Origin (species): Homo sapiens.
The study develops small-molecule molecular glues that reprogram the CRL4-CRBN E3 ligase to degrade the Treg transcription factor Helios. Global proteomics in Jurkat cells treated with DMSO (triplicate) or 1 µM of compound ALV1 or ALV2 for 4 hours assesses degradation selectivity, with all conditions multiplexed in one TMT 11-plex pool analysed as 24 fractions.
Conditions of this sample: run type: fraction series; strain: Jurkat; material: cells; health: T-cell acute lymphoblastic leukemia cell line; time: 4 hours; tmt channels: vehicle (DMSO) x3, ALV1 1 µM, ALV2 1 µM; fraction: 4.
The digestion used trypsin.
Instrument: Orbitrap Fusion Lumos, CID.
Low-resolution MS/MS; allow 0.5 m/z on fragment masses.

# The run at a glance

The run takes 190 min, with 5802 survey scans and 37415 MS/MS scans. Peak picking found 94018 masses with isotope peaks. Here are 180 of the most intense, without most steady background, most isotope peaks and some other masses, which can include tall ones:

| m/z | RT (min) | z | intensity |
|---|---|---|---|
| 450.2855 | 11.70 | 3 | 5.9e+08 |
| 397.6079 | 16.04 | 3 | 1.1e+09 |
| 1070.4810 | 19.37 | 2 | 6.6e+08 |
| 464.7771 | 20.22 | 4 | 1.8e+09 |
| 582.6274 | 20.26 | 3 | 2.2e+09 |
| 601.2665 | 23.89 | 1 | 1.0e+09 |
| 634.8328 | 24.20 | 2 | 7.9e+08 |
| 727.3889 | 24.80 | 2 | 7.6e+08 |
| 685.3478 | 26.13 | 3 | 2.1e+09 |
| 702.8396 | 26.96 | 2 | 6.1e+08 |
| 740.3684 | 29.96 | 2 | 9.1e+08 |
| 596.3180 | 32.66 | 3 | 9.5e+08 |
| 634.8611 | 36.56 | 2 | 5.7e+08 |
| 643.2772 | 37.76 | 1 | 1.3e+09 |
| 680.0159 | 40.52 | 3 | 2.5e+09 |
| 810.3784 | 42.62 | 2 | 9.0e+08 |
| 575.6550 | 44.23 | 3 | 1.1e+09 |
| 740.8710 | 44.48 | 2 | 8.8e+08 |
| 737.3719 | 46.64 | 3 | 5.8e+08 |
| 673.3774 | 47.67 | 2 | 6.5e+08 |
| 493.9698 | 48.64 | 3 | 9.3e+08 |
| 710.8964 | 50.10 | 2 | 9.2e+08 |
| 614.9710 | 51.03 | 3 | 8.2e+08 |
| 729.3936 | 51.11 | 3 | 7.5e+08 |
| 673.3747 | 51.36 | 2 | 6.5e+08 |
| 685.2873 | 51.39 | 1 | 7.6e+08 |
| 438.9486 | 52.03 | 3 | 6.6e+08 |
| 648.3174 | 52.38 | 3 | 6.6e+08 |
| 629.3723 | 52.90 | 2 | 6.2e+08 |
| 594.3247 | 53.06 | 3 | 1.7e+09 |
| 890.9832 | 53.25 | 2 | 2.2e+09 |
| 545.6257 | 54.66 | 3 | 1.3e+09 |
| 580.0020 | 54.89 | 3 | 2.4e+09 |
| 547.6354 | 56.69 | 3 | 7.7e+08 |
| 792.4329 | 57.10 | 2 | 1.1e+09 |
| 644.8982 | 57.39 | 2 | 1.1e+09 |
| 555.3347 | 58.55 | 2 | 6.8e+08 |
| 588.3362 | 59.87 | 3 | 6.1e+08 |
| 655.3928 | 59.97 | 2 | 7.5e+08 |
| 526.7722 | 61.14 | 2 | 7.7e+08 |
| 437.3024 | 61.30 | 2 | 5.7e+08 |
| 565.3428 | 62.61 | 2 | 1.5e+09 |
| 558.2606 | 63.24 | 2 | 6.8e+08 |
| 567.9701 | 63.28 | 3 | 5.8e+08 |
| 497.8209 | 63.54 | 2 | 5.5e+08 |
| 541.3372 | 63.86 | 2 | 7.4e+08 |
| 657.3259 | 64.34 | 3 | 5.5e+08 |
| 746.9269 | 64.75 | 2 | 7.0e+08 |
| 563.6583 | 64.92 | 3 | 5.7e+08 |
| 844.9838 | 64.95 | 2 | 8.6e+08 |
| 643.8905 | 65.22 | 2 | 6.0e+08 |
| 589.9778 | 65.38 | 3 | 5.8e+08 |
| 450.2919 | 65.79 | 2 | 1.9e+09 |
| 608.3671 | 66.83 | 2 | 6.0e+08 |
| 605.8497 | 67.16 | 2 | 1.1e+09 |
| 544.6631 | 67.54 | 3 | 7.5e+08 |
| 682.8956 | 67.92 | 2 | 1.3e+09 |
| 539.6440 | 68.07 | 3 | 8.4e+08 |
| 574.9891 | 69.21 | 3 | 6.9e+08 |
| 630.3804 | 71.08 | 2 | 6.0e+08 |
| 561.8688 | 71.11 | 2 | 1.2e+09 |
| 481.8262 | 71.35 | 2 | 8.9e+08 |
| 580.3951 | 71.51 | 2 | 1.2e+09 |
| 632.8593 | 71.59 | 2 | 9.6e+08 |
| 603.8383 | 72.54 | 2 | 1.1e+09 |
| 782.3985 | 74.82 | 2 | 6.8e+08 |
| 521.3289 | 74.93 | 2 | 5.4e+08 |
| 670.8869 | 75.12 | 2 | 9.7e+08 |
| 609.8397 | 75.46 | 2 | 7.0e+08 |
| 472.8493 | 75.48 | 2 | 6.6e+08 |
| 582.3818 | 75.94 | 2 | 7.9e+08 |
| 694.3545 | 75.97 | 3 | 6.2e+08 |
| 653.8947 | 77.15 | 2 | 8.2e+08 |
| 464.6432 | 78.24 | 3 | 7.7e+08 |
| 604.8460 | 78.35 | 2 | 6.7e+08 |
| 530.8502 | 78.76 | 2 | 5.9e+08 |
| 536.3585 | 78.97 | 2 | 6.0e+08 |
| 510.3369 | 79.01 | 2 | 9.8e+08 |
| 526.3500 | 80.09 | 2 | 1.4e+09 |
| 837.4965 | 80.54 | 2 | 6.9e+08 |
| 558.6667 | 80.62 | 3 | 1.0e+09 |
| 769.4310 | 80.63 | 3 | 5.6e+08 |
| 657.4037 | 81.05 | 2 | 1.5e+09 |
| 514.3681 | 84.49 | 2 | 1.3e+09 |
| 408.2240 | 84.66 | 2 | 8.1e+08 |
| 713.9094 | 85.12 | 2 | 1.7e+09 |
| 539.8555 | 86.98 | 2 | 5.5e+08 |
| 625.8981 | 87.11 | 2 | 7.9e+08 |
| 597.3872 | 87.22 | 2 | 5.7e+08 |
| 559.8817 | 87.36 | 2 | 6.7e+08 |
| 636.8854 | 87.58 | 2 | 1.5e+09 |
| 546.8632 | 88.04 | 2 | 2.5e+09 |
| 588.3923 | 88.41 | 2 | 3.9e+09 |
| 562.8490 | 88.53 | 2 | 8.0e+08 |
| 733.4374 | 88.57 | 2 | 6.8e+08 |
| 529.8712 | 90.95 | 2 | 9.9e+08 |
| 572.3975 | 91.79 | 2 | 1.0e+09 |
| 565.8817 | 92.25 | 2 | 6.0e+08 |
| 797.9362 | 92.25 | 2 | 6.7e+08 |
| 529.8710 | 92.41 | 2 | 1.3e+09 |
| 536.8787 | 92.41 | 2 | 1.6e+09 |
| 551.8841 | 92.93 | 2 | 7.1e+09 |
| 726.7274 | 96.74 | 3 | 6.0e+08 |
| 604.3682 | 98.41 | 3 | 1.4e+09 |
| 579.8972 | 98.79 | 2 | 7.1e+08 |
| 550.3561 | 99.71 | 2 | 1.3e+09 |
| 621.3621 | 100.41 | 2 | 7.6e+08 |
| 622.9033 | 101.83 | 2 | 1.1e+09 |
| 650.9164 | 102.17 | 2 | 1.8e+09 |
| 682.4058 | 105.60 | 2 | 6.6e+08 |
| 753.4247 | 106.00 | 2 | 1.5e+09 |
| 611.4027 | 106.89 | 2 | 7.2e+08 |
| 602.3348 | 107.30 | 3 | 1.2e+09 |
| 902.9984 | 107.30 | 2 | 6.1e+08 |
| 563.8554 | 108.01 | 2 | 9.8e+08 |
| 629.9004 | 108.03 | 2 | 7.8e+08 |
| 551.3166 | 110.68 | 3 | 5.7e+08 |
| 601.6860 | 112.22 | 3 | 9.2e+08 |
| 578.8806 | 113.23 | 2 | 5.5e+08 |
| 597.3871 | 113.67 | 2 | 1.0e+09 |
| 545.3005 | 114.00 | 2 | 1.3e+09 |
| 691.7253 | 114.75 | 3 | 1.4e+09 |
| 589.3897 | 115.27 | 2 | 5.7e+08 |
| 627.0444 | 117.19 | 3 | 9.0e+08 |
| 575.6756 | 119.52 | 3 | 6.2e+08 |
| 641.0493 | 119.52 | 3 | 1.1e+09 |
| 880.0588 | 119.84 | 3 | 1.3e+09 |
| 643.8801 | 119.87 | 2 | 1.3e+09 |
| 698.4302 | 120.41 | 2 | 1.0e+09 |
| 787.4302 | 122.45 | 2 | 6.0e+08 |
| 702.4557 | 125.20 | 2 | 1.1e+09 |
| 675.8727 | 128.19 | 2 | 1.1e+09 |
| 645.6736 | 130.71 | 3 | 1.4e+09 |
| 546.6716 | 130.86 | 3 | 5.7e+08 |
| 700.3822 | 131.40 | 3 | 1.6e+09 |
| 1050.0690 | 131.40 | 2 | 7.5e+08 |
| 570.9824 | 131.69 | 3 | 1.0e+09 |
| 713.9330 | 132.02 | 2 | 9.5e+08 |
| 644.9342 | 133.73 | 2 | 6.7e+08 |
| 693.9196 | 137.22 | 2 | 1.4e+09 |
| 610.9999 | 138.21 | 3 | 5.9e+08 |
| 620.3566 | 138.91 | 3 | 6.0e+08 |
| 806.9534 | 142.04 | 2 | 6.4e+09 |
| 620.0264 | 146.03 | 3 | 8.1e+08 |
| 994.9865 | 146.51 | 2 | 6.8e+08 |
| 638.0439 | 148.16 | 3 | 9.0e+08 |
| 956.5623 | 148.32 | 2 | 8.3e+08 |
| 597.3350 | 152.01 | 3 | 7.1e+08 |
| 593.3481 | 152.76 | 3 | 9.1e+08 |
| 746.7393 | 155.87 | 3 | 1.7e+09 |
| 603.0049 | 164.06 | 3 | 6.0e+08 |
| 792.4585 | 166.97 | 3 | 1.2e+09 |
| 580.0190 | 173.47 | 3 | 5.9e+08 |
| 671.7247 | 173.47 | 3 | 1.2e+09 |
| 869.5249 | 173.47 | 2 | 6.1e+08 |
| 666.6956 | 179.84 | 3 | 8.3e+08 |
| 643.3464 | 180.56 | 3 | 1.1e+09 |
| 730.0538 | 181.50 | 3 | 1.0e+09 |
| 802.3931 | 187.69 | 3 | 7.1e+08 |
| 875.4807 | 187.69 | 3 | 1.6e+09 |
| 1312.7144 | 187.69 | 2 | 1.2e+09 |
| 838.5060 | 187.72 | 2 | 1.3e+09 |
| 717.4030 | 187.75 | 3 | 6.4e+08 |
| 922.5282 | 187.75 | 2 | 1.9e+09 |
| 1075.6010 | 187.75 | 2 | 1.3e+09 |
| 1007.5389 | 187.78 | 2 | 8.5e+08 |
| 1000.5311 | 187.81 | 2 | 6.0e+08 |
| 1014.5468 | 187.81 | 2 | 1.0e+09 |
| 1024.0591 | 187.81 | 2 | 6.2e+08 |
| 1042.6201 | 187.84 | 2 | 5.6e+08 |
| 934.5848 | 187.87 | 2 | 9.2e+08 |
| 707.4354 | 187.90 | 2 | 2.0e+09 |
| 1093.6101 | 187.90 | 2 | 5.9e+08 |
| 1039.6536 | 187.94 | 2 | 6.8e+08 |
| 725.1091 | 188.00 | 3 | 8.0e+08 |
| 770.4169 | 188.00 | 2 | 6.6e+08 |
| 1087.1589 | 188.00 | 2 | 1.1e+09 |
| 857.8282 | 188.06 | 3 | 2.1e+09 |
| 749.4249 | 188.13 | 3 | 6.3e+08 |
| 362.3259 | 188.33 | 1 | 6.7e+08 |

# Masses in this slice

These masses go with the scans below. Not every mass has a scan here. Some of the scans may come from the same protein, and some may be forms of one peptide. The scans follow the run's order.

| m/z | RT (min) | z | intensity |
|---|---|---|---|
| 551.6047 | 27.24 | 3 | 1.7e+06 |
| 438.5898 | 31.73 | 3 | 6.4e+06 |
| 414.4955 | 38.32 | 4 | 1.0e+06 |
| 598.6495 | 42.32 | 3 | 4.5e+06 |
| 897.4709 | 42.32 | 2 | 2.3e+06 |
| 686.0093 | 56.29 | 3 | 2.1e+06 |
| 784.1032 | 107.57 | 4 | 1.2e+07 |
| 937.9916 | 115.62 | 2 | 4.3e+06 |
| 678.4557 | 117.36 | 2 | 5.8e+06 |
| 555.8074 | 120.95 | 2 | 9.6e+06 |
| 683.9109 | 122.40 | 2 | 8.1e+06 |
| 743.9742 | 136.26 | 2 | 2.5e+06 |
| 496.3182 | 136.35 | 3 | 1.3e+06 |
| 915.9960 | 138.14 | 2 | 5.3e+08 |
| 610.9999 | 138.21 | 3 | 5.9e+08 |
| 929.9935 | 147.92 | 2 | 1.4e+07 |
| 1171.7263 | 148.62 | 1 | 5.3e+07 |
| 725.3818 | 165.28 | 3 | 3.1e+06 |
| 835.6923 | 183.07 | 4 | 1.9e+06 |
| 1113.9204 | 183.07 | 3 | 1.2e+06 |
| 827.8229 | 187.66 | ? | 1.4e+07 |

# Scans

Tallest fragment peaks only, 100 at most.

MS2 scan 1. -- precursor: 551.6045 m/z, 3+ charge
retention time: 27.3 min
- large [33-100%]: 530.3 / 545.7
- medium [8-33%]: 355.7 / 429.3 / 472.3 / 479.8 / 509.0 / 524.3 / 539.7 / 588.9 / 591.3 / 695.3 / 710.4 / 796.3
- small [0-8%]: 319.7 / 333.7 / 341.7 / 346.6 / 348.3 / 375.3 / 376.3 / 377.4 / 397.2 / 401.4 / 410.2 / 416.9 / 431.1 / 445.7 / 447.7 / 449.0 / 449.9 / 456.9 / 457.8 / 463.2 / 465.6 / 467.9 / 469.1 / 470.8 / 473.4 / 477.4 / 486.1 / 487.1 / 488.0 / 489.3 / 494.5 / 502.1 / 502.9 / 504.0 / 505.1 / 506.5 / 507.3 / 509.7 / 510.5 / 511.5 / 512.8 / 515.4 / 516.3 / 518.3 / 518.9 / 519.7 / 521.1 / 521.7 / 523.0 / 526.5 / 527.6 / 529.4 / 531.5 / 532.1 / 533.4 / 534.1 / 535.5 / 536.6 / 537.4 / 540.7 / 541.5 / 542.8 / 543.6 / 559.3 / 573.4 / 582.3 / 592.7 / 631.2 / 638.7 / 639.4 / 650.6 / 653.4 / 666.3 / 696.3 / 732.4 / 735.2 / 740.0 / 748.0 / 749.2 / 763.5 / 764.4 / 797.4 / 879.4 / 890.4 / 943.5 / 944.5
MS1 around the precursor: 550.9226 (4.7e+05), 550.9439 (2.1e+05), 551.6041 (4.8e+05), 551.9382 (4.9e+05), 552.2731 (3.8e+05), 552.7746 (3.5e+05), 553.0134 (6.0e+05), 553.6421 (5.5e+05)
Candidates, best first:
1. [TMT6plex]-LETHM[Oxidation]TPEM[Oxidation]FR, very strong, 99%
From: ATP-dependent RNA helicase A (DHX9, Q08211)
Fragment ions:
* 695.3 = y5
* 796.3 = y6
* 943.5 = y7
* 591.3 = y9++
* 573.4 = b3
* 710.4 = b4
* 355.7 = b4++
* 429.3 = b5++
* 479.8 = b6++
* 472.3 = b2 or y7++
* 545.7 = parent-H2O+++
* 696.3 = y5 iso1
* 797.4 = y6 iso1
* 944.5 = y7 iso1

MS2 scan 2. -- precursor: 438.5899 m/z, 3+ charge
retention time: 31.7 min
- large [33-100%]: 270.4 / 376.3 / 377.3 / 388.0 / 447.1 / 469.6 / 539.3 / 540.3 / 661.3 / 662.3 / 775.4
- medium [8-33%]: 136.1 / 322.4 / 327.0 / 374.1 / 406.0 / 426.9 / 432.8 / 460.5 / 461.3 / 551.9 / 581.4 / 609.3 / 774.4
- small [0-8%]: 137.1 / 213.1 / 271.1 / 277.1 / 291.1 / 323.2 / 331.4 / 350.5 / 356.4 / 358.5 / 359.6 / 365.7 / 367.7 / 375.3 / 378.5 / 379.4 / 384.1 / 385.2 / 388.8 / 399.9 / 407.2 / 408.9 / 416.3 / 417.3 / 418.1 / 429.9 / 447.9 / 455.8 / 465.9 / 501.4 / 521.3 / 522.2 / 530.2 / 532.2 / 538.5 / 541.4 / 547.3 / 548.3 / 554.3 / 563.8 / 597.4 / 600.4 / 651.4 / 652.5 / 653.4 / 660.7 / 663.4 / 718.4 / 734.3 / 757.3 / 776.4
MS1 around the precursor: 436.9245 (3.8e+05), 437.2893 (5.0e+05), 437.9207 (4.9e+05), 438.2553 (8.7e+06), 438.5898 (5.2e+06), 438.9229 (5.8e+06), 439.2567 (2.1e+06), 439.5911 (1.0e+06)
Candidates, best first:
1. [TMT6plex]-M[Oxidation]EGVLYK[TMT6plex], moderate, 65%
2. [TMT6plex]-ETSNLYK[TMT6plex] isolated at M+1, very weak, 5%
3. none of these, very weak, 30%
Different peptides fit this precursor.
From: Pleckstrin homology domain-containing family A member 8 (PLEKHA8, Q96JA3) (or a close relative), if the peptide is right
Fragment ions (top candidate):
* 376.3 = y1
* 539.3 = y2
* 270.4 = y2++
* 652.5 = y3
* 327.0 = y3++
* 775.4 = b5
* 388.0 = b5++
* 469.6 = b6++ or y6++
* 432.8 = parent-H2O+++
* 136.1 = immonium Y
* 776.4 = b5 iso1

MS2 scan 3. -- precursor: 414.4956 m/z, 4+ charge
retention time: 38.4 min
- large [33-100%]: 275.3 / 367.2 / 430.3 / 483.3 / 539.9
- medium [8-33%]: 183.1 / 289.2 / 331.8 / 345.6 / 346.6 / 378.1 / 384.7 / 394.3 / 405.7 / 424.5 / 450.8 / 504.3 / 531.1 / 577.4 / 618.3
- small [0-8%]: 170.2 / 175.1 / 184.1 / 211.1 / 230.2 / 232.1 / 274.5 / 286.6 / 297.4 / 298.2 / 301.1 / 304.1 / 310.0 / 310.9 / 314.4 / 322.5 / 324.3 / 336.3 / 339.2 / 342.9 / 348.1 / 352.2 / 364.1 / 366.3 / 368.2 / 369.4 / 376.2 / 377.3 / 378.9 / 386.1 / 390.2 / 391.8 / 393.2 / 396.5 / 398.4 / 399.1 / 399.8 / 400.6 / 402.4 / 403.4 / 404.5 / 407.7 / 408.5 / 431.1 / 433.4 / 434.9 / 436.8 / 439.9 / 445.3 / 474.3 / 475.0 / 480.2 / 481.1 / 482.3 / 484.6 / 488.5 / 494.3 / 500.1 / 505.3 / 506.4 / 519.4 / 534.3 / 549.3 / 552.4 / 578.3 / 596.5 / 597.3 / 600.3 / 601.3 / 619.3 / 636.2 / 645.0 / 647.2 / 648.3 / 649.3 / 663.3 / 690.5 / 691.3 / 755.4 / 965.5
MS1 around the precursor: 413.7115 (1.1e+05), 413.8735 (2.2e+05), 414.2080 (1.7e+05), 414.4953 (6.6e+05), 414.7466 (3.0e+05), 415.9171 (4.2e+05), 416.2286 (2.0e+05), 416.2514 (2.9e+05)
Candidates, best first:
1. [TMT6plex]-HPIIPIHNSLER, very strong, 99%
From: Pleckstrin homology domain-containing family A member 8 (PLEKHA8, Q96JA3) (or a close relative)
Fragment ions:
* 175.1 = y1
* 304.1 = y2
* 504.3 = y4
* 618.3 = y5
* 755.4 = y6
* 378.1 = y6++
* 965.5 = y8
* 483.3 = y8++
* 539.9 = y9++
* 430.3 = y11+++
* 367.2 = b1
* 577.4 = b3
* 289.2 = b3++
* 690.5 = b4
* 345.6 = b4++
* 394.3 = b5++
* 450.8 = b6++
* 346.6 = b7+++
* 384.7 = b8+++
* 339.2 = a1
* 368.2 = b1 iso1
* 505.3 = y4 iso1
* 578.3 = b3 iso1
* 619.3 = y5 iso1
* 691.3 = b4 iso1

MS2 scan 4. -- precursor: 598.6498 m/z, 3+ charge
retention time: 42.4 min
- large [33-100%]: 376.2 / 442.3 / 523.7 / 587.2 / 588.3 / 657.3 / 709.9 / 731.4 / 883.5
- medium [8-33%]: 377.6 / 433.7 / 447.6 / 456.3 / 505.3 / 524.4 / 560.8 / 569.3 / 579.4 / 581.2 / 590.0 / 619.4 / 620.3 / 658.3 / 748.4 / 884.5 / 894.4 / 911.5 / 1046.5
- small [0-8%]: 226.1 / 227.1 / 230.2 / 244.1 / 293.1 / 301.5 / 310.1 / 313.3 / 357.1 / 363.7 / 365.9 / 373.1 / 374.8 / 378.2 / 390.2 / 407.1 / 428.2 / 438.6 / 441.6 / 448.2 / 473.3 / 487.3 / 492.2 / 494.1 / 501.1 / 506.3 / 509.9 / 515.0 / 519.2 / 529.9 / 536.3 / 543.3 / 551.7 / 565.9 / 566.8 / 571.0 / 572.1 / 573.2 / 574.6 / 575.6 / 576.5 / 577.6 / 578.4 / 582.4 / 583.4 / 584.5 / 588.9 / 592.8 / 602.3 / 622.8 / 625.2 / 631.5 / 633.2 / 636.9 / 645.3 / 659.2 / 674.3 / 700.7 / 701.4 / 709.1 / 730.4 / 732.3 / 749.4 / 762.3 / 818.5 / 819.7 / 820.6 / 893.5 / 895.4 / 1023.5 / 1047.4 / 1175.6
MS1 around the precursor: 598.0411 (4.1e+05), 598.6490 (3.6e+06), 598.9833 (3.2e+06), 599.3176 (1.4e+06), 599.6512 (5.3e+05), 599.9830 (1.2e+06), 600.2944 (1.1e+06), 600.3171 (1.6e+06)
Candidates, best first:
1. [TMT6plex]-LAENPEYENEK[TMT6plex], very strong, 99%
From: Interferon-induced helicase C domain-containing protein 1 (IFIH1, Q9BYX4)
Fragment ions:
* 376.2 = y1
* 505.3 = y2
* 619.4 = y3
* 748.4 = y4
* 911.5 = y5
* 456.3 = y5++
* 569.3 = y7++
* 543.3 = b3
* 657.3 = b4
* 377.6 = b5++
* 883.5 = b6
* 442.3 = b6++
* 1046.5 = b7
* 523.7 = b7++
* 1175.6 = b8
* 645.3 = b9++
* 709.9 = b10++
* 487.3 = y2-H2O
* 602.3 = y3-NH3
* 730.4 = y4-H2O
* 731.4 = y4-NH3
* 894.4 = y5-NH3
* 579.4 = b8-H2O++
* 433.7 = b6-H2O++ or b6-NH3++
* 506.3 = y2 iso1
* 620.3 = y3 iso1
* 658.3 = b4 iso1
* 732.3 = y4-NH3 iso1
* 749.4 = y4 iso1
* 884.5 = b6 iso1
* 895.4 = y5-NH3 iso1
* 1047.4 = b7 iso1

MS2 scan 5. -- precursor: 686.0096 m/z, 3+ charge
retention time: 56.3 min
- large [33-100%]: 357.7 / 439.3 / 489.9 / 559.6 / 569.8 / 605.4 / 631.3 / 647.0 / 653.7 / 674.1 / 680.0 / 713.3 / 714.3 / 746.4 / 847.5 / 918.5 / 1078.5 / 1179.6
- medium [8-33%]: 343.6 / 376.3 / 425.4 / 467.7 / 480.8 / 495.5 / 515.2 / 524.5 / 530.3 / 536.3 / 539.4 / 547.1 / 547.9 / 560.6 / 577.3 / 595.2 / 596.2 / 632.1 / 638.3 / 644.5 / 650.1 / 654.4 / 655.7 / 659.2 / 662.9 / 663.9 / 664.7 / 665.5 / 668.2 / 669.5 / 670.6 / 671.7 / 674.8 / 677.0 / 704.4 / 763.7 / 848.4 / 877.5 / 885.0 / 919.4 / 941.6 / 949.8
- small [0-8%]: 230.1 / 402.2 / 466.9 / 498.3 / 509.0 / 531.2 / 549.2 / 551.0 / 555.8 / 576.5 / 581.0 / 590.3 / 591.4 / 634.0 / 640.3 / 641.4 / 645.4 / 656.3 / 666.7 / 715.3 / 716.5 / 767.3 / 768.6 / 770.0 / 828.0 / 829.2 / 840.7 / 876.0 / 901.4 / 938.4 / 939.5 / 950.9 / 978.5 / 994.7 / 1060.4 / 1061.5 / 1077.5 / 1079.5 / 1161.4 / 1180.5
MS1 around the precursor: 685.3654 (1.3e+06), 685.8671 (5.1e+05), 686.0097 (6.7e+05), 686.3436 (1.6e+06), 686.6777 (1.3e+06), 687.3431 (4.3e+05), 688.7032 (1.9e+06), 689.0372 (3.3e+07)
Candidates, best first:
1. [TMT6plex]-LFSHYTC[Carbamidomethyl]ATDTQNIR, very strong, 99%
From: Guanine nucleotide-binding protein subunit alpha-15 (GNA15, P30679)
Fragment ions:
* 402.2 = y3
* 530.3 = y4
* 631.3 = y5
* 746.4 = y6
* 847.5 = y7
* 918.5 = y8
* 1078.5 = y9
* 1179.6 = y10
* 590.3 = y10++
* 671.7 = y11++
* 577.3 = b3
* 714.3 = b4
* 357.7 = b4++
* 877.5 = b5
* 439.3 = b5++
* 978.5 = b6
* 489.9 = b6++
* 569.8 = b7++
* 605.4 = b8++
* 655.7 = b9++
* 713.3 = b10++
* 828.0 = b12++
* 885.0 = b13++
* 941.6 = b14++
* 901.4 = y8-NH3
* 1061.5 = y9-NH3
* 662.9 = y11-H2O++
* 647.0 = b9-H2O++
* 704.4 = b10-H2O++
* 680.0 = parent-H2O+++
* 531.2 = y4 iso1
* 632.1 = y5 iso1
* 715.3 = b4 iso1
* 848.4 = y7 iso1
* 919.4 = y8 iso1
* 1079.5 = y9 iso1
* 1180.5 = y10 iso1

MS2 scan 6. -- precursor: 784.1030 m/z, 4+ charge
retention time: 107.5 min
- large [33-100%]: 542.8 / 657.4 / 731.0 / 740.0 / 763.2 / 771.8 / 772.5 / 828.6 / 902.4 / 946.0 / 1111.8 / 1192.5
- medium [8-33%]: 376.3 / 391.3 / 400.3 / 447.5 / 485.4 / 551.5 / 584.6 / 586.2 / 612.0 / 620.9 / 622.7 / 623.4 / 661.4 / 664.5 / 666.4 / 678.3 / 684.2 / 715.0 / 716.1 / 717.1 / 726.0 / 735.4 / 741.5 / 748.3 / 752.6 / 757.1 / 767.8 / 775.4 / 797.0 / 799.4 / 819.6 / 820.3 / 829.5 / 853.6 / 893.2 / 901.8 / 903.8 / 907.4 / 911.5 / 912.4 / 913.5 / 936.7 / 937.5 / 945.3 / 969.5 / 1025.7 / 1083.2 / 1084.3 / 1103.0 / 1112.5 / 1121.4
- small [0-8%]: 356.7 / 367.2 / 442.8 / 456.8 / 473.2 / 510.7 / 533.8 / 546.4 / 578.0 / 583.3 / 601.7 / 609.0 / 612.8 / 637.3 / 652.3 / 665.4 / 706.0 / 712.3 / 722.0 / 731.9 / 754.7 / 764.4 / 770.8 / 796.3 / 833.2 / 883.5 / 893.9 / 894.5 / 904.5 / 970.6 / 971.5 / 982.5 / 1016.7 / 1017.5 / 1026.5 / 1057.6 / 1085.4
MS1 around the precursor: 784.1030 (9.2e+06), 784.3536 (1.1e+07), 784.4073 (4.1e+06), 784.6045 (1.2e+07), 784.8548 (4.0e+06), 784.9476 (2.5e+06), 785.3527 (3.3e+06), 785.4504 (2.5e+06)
Candidates, best first:
1. [TMT6plex]-HTDESLGDC[Carbamidomethyl]SFLNTC[Carbamidomethyl]FHMDTC[Carbamidomethyl]K[TMT6plex], very strong, 99%
From: N(6)-adenosine-methyltransferase catalytic subunit METTL3 (METTL3, Q86U44)
Fragment ions:
* 376.3 = y1
* 637.3 = y3
* 883.5 = y5
* 664.5 = y8++
* 715.0 = y9++
* 771.8 = y10++
* 828.6 = y11++
* 901.8 = y12++
* 945.3 = y13++
* 1025.7 = y14++
* 1083.2 = y15++
* 1111.8 = y16++
* 367.2 = b1
* 583.3 = b3
* 712.3 = b4
* 799.4 = b5
* 400.3 = b5++
* 912.4 = b6
* 456.8 = b6++
* 969.5 = b7
* 485.4 = b7++
* 542.8 = b8++
* 622.7 = b9++
* 666.4 = b10++
* 740.0 = b11++
* 853.6 = b13++
* 903.8 = b14++
* 1057.6 = b16++
* 894.5 = b6-H2O
* 731.0 = b11-H2O++
* 913.5 = b6 iso1
* 970.6 = b7 iso1

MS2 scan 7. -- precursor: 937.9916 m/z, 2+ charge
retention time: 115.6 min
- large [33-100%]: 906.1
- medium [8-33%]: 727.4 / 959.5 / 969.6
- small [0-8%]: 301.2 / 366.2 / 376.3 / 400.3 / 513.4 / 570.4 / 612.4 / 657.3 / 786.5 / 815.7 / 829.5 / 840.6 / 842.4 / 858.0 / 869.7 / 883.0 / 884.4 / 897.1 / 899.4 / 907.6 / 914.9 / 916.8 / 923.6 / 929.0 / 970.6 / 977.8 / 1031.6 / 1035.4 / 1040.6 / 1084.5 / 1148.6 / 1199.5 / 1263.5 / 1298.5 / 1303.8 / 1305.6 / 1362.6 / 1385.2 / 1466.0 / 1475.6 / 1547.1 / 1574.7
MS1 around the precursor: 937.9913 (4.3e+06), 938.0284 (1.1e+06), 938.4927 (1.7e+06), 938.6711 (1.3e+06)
Candidates, best first:
1. [TMT6plex]-AVLVDLEPGTM[Oxidation]DS[Formyl]VR, weak, 55%
2. [TMT6plex]-AVLVDLEPGT[Formyl]M[Oxidation]DSVR, very weak, 30%
3. none of these, very weak, 15%
The fragments leave the site open.
From: Tubulin beta-4B chain (TUBB4B, P68371) (or a close relative)
Fragment ions (top candidate):
* 1148.6 = y10
* 1263.5 = y11
* 1362.6 = y12
* 1475.6 = y13
* 301.2 = b1
* 400.3 = b2
* 513.4 = b3
* 612.4 = b4
* 727.4 = b5
* 840.6 = b6
* 969.6 = b7
* 929.0 = parent-H2O++
* 970.6 = b7 iso1

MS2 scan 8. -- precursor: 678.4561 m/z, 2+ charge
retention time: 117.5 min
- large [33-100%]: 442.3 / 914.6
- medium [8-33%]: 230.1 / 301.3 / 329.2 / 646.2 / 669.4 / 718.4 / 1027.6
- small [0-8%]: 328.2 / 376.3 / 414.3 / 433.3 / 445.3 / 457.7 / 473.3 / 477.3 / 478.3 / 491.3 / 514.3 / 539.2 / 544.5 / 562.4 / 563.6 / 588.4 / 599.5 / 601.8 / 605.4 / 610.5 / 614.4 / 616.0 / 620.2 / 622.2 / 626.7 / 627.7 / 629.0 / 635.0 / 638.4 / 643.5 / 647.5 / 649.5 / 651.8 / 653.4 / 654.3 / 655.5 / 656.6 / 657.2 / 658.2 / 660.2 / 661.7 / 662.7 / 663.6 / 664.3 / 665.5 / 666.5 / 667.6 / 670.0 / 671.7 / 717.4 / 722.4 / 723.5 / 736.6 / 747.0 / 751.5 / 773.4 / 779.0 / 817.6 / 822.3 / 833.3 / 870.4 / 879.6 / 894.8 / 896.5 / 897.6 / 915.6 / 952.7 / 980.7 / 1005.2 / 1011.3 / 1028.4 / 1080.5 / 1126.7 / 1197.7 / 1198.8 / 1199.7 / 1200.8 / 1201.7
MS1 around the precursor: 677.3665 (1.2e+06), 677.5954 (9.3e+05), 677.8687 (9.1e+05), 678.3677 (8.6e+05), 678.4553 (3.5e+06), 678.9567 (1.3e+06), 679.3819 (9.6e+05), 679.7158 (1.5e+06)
Candidates, best first:
1. [TMT6plex]-VIPVLQTK[TMT6plex], very strong, 99%
From: S100P-binding protein (S100PBP, Q96BU1)
Fragment ions:
* 376.3 = y1
* 477.3 = y2
* 605.4 = y3
* 718.4 = y4
* 817.6 = y5
* 914.6 = y6
* 1027.6 = y7
* 514.3 = y7++
* 329.2 = b1
* 442.3 = b2
* 638.4 = b4
* 751.5 = b5
* 879.6 = b6
* 980.7 = b7
* 588.4 = y3-NH3
* 301.3 = a1
* 414.3 = a2
* 669.4 = parent-H2O++
* 478.3 = y2 iso1
* 915.6 = y6 iso1

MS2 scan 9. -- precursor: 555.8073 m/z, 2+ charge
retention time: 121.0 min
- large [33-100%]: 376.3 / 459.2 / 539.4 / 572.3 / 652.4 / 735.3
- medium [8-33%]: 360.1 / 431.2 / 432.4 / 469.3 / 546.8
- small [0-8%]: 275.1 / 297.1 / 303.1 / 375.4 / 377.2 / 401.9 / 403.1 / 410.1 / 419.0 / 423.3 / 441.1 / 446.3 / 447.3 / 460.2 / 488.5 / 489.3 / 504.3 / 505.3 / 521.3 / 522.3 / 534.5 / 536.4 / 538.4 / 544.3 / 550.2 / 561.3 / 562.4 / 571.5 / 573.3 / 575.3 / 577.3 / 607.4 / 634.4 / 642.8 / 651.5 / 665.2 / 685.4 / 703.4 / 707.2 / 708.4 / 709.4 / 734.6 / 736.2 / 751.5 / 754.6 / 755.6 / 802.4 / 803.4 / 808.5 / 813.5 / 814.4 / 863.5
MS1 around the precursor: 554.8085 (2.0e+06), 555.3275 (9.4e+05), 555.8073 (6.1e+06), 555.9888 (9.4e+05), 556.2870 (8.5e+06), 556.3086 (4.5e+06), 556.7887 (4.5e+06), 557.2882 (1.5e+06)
Candidates, best first:
1. [Acetyl]-MEGVLYK[TMT6plex], very strong, 99%
From: Pleckstrin homology domain-containing family A member 8 (PLEKHA8, Q96JA3) (or a close relative)
Fragment ions:
* 376.3 = y1
* 539.4 = y2
* 652.4 = y3
* 808.5 = y5
* 469.3 = y6++
* 360.1 = b3
* 459.2 = b4
* 572.3 = b5
* 735.3 = b6
* 275.1 = a2
* 431.2 = a4
* 546.8 = parent-H2O++
* 377.2 = y1 iso1
* 460.2 = b4 iso1
* 573.3 = b5 iso1
* 736.2 = b6 iso1

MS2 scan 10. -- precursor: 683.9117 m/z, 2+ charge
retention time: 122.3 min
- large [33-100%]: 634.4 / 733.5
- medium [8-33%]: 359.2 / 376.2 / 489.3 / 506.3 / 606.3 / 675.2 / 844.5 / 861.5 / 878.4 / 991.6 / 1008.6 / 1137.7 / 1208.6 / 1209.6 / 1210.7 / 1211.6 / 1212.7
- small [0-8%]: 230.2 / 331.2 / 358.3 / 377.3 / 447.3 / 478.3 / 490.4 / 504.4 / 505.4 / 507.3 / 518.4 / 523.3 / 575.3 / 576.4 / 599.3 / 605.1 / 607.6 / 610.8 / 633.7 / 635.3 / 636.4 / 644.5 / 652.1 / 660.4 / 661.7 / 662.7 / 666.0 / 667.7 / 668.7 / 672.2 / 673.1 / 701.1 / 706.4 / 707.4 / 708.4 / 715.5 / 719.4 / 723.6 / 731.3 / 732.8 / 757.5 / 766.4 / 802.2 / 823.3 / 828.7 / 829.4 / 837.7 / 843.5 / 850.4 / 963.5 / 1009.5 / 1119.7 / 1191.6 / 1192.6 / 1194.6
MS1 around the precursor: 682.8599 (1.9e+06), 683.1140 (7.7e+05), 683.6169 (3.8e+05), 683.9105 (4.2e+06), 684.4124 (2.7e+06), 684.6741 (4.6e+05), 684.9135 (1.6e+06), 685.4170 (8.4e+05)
Candidates, best first:
1. [TMT6plex]-EFQPFLK[TMT6plex], very strong, 99%
From: Interferon-induced helicase C domain-containing protein 1 (IFIH1, Q9BYX4)
Fragment ions:
* 376.2 = y1
* 489.3 = y2
* 636.4 = y3
* 733.5 = y4
* 861.5 = y5
* 1008.6 = y6
* 359.2 = b1
* 506.3 = b2
* 634.4 = b3
* 731.3 = b4
* 878.4 = b5
* 991.6 = b6
* 715.5 = y4-H2O
* 843.5 = y5-H2O
* 844.5 = y5-NH3
* 331.2 = a1
* 478.3 = a2
* 606.3 = a3
* 850.4 = a5
* 963.5 = a6
* 675.2 = parent-H2O++
* 377.3 = y1 iso1
* 490.4 = y2 iso1
* 507.3 = b2 iso1
* 635.3 = b3 iso1
* 1009.5 = y6 iso1

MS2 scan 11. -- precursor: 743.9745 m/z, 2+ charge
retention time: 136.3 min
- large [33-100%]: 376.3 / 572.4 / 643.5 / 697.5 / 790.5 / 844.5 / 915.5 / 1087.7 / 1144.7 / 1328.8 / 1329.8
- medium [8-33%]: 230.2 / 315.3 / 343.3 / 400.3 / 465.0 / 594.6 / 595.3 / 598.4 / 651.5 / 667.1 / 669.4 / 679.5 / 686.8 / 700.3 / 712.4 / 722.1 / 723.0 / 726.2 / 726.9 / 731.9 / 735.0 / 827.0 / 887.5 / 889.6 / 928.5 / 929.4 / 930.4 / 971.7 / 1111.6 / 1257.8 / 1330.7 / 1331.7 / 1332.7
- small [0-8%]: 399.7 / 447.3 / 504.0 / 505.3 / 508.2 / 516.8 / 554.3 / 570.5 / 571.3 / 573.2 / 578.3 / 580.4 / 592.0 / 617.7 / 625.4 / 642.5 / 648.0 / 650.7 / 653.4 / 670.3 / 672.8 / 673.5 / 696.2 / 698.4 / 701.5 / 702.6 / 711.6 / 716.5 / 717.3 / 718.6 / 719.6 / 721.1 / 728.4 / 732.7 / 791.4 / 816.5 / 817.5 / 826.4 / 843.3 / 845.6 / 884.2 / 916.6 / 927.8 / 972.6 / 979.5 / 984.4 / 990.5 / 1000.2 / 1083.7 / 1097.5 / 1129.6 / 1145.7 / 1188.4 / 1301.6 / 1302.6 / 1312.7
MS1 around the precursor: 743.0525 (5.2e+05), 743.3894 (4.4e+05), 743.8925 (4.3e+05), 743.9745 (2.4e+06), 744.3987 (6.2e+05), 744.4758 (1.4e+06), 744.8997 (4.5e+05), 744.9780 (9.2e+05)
Candidates, best first:
1. [TMT6plex]-LGPTVFAPVK[TMT6plex], very strong, 99%
From: Pleckstrin homology domain-containing family A member 8 (PLEKHA8, Q96JA3) (or a close relative)
Fragment ions:
* 376.3 = y1
* 572.4 = y3
* 643.5 = y4
* 790.5 = y5
* 889.6 = y6
* 990.5 = y7
* 1087.7 = y8
* 1144.7 = y9
* 343.3 = b1
* 400.3 = b2
* 598.4 = b4
* 697.5 = b5
* 844.5 = b6
* 915.5 = b7
* 1111.6 = b9
* 554.3 = y3-H2O
* 625.4 = y4-H2O
* 580.4 = b4-H2O
* 679.5 = b5-H2O
* 315.3 = a1
* 570.5 = a4
* 669.4 = a5
* 816.5 = a6
* 1083.7 = a9
* 735.0 = parent-H2O++
* 573.2 = y3 iso1
* 698.4 = b5 iso1
* 791.4 = y5 iso1
* 845.6 = b6 iso1
* 916.6 = b7 iso1
* 1145.7 = y9 iso1

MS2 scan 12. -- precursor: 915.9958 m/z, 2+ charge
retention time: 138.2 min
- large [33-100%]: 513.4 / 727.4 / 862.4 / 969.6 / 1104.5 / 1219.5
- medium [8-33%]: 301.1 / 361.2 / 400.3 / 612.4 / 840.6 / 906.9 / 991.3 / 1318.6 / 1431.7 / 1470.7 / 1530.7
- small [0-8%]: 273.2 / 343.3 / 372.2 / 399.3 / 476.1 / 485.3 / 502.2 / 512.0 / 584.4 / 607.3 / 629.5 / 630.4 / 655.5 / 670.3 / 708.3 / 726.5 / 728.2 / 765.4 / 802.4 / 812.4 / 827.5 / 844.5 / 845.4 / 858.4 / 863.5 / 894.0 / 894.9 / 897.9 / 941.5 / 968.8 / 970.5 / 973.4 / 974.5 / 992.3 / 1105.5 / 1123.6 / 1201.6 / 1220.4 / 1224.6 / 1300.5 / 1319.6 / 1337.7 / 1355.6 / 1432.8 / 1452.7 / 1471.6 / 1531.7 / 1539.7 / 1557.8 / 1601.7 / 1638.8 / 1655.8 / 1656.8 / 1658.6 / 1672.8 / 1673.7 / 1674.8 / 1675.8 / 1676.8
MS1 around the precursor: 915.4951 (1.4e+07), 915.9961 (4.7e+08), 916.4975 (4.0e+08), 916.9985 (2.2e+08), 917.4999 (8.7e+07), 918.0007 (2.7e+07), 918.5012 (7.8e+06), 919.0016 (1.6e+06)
Candidates, best first:
1. [TMT6plex]-AVLVDLEPGTMDSVR, very strong, 99%
From: Tubulin beta-4B chain (TUBB4B, P68371) (or a close relative)
Fragment ions:
* 361.2 = y3
* 607.3 = y5
* 708.3 = y6
* 765.4 = y7
* 862.4 = y8
* 991.3 = y9
* 1104.5 = y10
* 1219.5 = y11
* 1318.6 = y12
* 1431.7 = y13
* 1530.7 = y14
* 301.1 = b1
* 400.3 = b2
* 513.4 = b3
* 612.4 = b4
* 727.4 = b5
* 840.6 = b6
* 969.6 = b7
* 1123.6 = b9
* 1224.6 = b10
* 1470.7 = b12
* 1557.8 = b13
* 1656.8 = b14
* 844.5 = y8-H2O
* 845.4 = y8-NH3
* 973.4 = y9-H2O
* 1337.7 = b11-H2O
* 1452.7 = b12-H2O
* 1638.8 = b14-H2O
* 273.2 = a1
* 372.2 = a2
* 485.3 = a3
* 584.4 = a4
* 941.5 = a7
* 906.9 = parent-H2O++
* 863.5 = y8 iso1
* 970.5 = b7 iso1
* 992.3 = y9 iso1
* 1220.4 = y11 iso1
* 1319.6 = y12 iso1
* 1432.8 = y13 iso1
* 1471.6 = b12 iso1
* 1531.7 = y14 iso1

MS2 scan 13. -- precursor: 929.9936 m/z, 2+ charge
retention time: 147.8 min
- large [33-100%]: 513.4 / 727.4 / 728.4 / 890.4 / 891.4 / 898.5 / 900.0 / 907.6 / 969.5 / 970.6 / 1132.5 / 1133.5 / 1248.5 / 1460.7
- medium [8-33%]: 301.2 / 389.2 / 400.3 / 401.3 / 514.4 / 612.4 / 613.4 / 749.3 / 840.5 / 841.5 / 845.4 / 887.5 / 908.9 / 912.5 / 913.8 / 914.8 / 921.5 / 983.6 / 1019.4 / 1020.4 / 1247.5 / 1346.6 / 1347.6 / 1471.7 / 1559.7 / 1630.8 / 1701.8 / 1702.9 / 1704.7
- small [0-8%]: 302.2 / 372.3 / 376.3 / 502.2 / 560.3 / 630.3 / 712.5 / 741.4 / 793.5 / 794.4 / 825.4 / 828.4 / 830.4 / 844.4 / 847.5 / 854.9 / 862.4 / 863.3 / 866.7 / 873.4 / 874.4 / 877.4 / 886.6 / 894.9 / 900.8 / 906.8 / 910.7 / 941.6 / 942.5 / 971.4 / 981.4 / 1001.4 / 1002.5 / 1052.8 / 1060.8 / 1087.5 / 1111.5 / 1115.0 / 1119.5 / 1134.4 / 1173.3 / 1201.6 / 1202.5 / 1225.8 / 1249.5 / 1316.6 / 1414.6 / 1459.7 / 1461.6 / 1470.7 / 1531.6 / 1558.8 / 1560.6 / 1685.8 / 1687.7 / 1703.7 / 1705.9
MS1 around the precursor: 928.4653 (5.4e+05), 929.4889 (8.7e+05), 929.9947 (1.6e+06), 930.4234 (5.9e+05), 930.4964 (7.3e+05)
Against scan 12, the neutral mass is about 28.00 Da heavier. Shared peaks include that scan's b1, b2, b3, b4, b5, b6, b7 and b12. Moved by the same mass: that scan's y3 to 389.2, y8 to 890.4, y9 to 1019.4, y10 to 1132.5, y11 to 1247.5.
Candidates, best first:
1. [TMT6plex]-AVLVDLEPGTMDS[Formyl]VR, moderate, 80%
2. none of these, very weak, 20%
From: Tubulin beta-4B chain (TUBB4B, P68371) (or a close relative), if the peptide is right
Fragment ions:
* 389.2 = y3
* 890.4 = y8
* 1019.4 = y9
* 1132.5 = y10
* 1247.5 = y11
* 1346.6 = y12
* 1459.7 = y13
* 1558.8 = y14
* 301.2 = b1
* 400.3 = b2
* 513.4 = b3
* 612.4 = b4
* 727.4 = b5
* 840.5 = b6
* 969.5 = b7
* 1470.7 = b12
* 873.4 = y8-NH3
* 1001.4 = y9-H2O
* 941.6 = a7
* 401.3 = b2 iso1
* 514.4 = b3 iso1

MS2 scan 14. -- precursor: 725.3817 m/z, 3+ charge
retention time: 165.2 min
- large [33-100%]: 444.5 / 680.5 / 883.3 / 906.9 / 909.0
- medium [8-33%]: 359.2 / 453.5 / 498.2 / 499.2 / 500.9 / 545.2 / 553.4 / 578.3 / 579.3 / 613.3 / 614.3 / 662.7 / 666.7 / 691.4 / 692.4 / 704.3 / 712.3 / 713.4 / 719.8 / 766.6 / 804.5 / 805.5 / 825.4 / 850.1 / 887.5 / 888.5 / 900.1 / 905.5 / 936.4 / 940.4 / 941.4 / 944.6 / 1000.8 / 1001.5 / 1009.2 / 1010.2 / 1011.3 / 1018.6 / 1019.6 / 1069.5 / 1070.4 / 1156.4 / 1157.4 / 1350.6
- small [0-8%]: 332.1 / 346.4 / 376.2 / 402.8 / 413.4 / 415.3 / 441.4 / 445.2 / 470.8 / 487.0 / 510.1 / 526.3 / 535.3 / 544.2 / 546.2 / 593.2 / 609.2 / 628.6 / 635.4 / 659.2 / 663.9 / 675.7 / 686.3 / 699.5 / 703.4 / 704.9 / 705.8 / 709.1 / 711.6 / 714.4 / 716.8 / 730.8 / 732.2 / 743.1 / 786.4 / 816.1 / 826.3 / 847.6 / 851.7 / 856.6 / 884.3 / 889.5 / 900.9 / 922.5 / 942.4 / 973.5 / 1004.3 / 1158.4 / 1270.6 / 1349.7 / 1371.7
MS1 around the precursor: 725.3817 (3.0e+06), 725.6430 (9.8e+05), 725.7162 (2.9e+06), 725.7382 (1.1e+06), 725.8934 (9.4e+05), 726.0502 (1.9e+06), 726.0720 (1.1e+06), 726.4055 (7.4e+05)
Candidates, best first:
1. [TMT6plex]-GQYILTLSEDIVDGHER, very strong, 99%
From: Histone acetyltransferase KAT5 (KAT5, Q92993)
Fragment ions:
* 498.2 = y4
* 613.3 = y5
* 712.3 = y6
* 825.4 = y7
* 940.4 = y8
* 470.8 = y8++
* 1069.5 = y9
* 535.3 = y9++
* 1156.4 = y10
* 635.4 = y11++
* 944.6 = y16++
* 415.3 = b2
* 578.3 = b3
* 691.4 = b4
* 804.5 = b5
* 905.5 = b6
* 453.5 = b6++
* 1018.6 = b7
* 553.4 = b8++
* 1349.7 = b10
* 1000.8 = b16++
* 887.5 = b6-H2O
* 888.5 = b6-NH3
* 499.2 = y4 iso1
* 614.3 = y5 iso1
* 692.4 = b4 iso1
* 805.5 = b5 iso1
* 826.3 = y7 iso1
* 889.5 = b6-NH3 iso1
* 1019.6 = b7 iso1

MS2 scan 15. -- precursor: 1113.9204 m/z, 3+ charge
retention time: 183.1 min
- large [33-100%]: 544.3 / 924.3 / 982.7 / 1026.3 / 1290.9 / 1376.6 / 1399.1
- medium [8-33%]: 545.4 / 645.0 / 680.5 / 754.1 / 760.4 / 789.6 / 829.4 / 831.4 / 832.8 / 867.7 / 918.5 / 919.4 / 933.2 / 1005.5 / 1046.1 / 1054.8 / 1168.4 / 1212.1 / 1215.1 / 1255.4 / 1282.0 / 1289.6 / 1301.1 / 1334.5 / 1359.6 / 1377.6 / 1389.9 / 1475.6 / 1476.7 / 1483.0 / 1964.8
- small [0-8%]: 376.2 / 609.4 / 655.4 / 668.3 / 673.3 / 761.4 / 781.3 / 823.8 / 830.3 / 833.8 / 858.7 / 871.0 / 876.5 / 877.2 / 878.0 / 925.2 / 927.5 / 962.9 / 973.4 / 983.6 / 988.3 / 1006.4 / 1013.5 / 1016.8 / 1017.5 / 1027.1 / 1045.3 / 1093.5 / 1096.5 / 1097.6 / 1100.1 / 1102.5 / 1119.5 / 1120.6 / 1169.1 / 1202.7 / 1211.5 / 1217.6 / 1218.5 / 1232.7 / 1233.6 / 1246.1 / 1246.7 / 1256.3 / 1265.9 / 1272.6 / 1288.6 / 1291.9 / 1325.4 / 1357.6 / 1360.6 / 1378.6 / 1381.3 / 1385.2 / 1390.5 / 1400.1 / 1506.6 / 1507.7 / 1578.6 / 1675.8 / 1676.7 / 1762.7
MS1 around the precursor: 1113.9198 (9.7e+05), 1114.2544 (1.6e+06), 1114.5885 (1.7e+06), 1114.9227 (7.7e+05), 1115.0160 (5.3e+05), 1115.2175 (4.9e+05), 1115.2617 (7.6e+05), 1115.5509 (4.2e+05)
Candidates, best first:
1. [TMT6plex]-RAEQDSTTVAAFASSLVSGLNSSASEPAK[TMT6plex], very strong, 99%
From: N(6)-adenosine-methyltransferase catalytic subunit METTL3 (METTL3, Q86U44)
Fragment ions:
* 376.2 = y1
* 544.3 = y3
* 673.3 = y4
* 760.4 = y5
* 831.4 = y6
* 918.5 = y7
* 1005.5 = y8
* 1119.5 = y9
* 1232.7 = y10
* 1289.6 = y11
* 1376.6 = y12
* 1475.6 = y13
* 1675.8 = y15
* 829.4 = b5
* 1217.6 = b9
* 609.4 = b9++
* 1288.6 = b10
* 645.0 = b10++
* 1359.6 = b11
* 680.5 = b11++
* 1506.6 = b12
* 754.1 = b12++
* 789.6 = b13++
* 832.8 = b14++
* 876.5 = b15++
* 933.2 = b16++
* 982.7 = b17++
* 1054.8 = b19++
* 1168.4 = b21++
* 1211.5 = b22++
* 1255.4 = b23++
* 1290.9 = b24++
* 1334.5 = b25++
* 1399.1 = b26++
* 1483.0 = b28++
* 655.4 = y4-H2O
* 823.8 = b14-H2O++
* 973.4 = b17-H2O++
* 1246.1 = b23-H2O++
* 1389.9 = b26-H2O++
* 867.7 = b15-H2O++ or b15-NH3++
* 1026.3 = b18++ or y19++
* 1282.0 = b24-H2O++ or b24-NH3++
* 545.4 = y3 iso1
* 761.4 = y5 iso1
* 830.3 = b5 iso1
* 919.4 = y7 iso1
* 1006.4 = y8 iso1
* 1120.6 = y9 iso1
* 1218.5 = b9 iso1
* 1233.6 = y10 iso1
* 1360.6 = b11 iso1
* 1476.7 = y13 iso1
* 1676.7 = y15 iso1

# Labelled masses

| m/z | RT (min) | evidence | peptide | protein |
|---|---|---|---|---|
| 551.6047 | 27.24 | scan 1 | [TMT6plex]-LETHM[Oxidation]TPEM[Oxidation]FR | DHX9 |
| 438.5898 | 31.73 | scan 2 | [TMT6plex]-M[Oxidation]EGVLYK[TMT6plex] (uncertain) | PLEKHA8 (or a close relative), if the peptide is right |
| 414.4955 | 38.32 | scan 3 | [TMT6plex]-HPIIPIHNSLER | PLEKHA8 (or a close relative) |
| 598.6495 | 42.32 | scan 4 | [TMT6plex]-LAENPEYENEK[TMT6plex] | IFIH1 |
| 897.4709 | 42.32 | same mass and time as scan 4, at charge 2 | [TMT6plex]-LAENPEYENEK[TMT6plex] | IFIH1 |
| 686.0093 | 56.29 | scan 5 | [TMT6plex]-LFSHYTC[Carbamidomethyl]ATDTQNIR | GNA15 |
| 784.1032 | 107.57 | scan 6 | [TMT6plex]-HTDESLGDC[Carbamidomethyl]SFLNTC[Carbamidomethyl]FHMDTC[Carbamidomethyl]K[TMT6plex] | METTL3 |
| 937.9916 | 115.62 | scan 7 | [TMT6plex]-AVLVDLEPGTM[Oxidation]DS[Formyl]VR (site uncertain) | TUBB4B (or a close relative) |
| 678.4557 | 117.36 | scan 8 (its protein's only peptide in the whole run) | [TMT6plex]-VIPVLQTK[TMT6plex] | S100PBP (rests on one peptide) |
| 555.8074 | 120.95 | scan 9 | [Acetyl]-MEGVLYK[TMT6plex] | PLEKHA8 (or a close relative) |
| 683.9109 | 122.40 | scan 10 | [TMT6plex]-EFQPFLK[TMT6plex] | IFIH1 |
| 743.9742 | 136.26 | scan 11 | [TMT6plex]-LGPTVFAPVK[TMT6plex] | PLEKHA8 (or a close relative) |
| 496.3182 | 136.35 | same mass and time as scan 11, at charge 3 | [TMT6plex]-LGPTVFAPVK[TMT6plex] | PLEKHA8 (or a close relative) |
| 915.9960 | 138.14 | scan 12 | [TMT6plex]-AVLVDLEPGTMDSVR | TUBB4B (or a close relative) |
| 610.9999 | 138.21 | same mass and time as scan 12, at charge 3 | [TMT6plex]-AVLVDLEPGTMDSVR | TUBB4B (or a close relative) |
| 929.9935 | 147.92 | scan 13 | [TMT6plex]-AVLVDLEPGTMDS[Formyl]VR (uncertain) | TUBB4B (or a close relative), if the peptide is right |
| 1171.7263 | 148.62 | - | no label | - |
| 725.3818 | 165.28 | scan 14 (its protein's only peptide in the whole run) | [TMT6plex]-GQYILTLSEDIVDGHER | KAT5 (rests on one peptide) |
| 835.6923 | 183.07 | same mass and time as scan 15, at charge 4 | [TMT6plex]-RAEQDSTTVAAFASSLVSGLNSSASEPAK[TMT6plex] | METTL3 |
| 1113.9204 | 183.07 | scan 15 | [TMT6plex]-RAEQDSTTVAAFASSLVSGLNSSASEPAK[TMT6plex] | METTL3 |
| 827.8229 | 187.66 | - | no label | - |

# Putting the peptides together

- Scans 3, 9 and 11: 3 peptides of Pleckstrin homology domain-containing family A member 8 (PLEKHA8, Q96JA3). These scans cover residues 1-7, 202-213 and 349-358 of its 519 residues. Each could also come from a close relative. Scan 2 may belong here too.
- Scans 4 and 10: 2 peptides of Interferon-induced helicase C domain-containing protein 1 (IFIH1, Q9BYX4). These scans cover residues 376-382 and 690-700 of its 1025 residues.
- Scans 6 and 15: 2 peptides of N(6)-adenosine-methyltransferase catalytic subunit METTL3 (METTL3, Q86U44). These scans cover residues 179-207 and 306-327 of its 580 residues.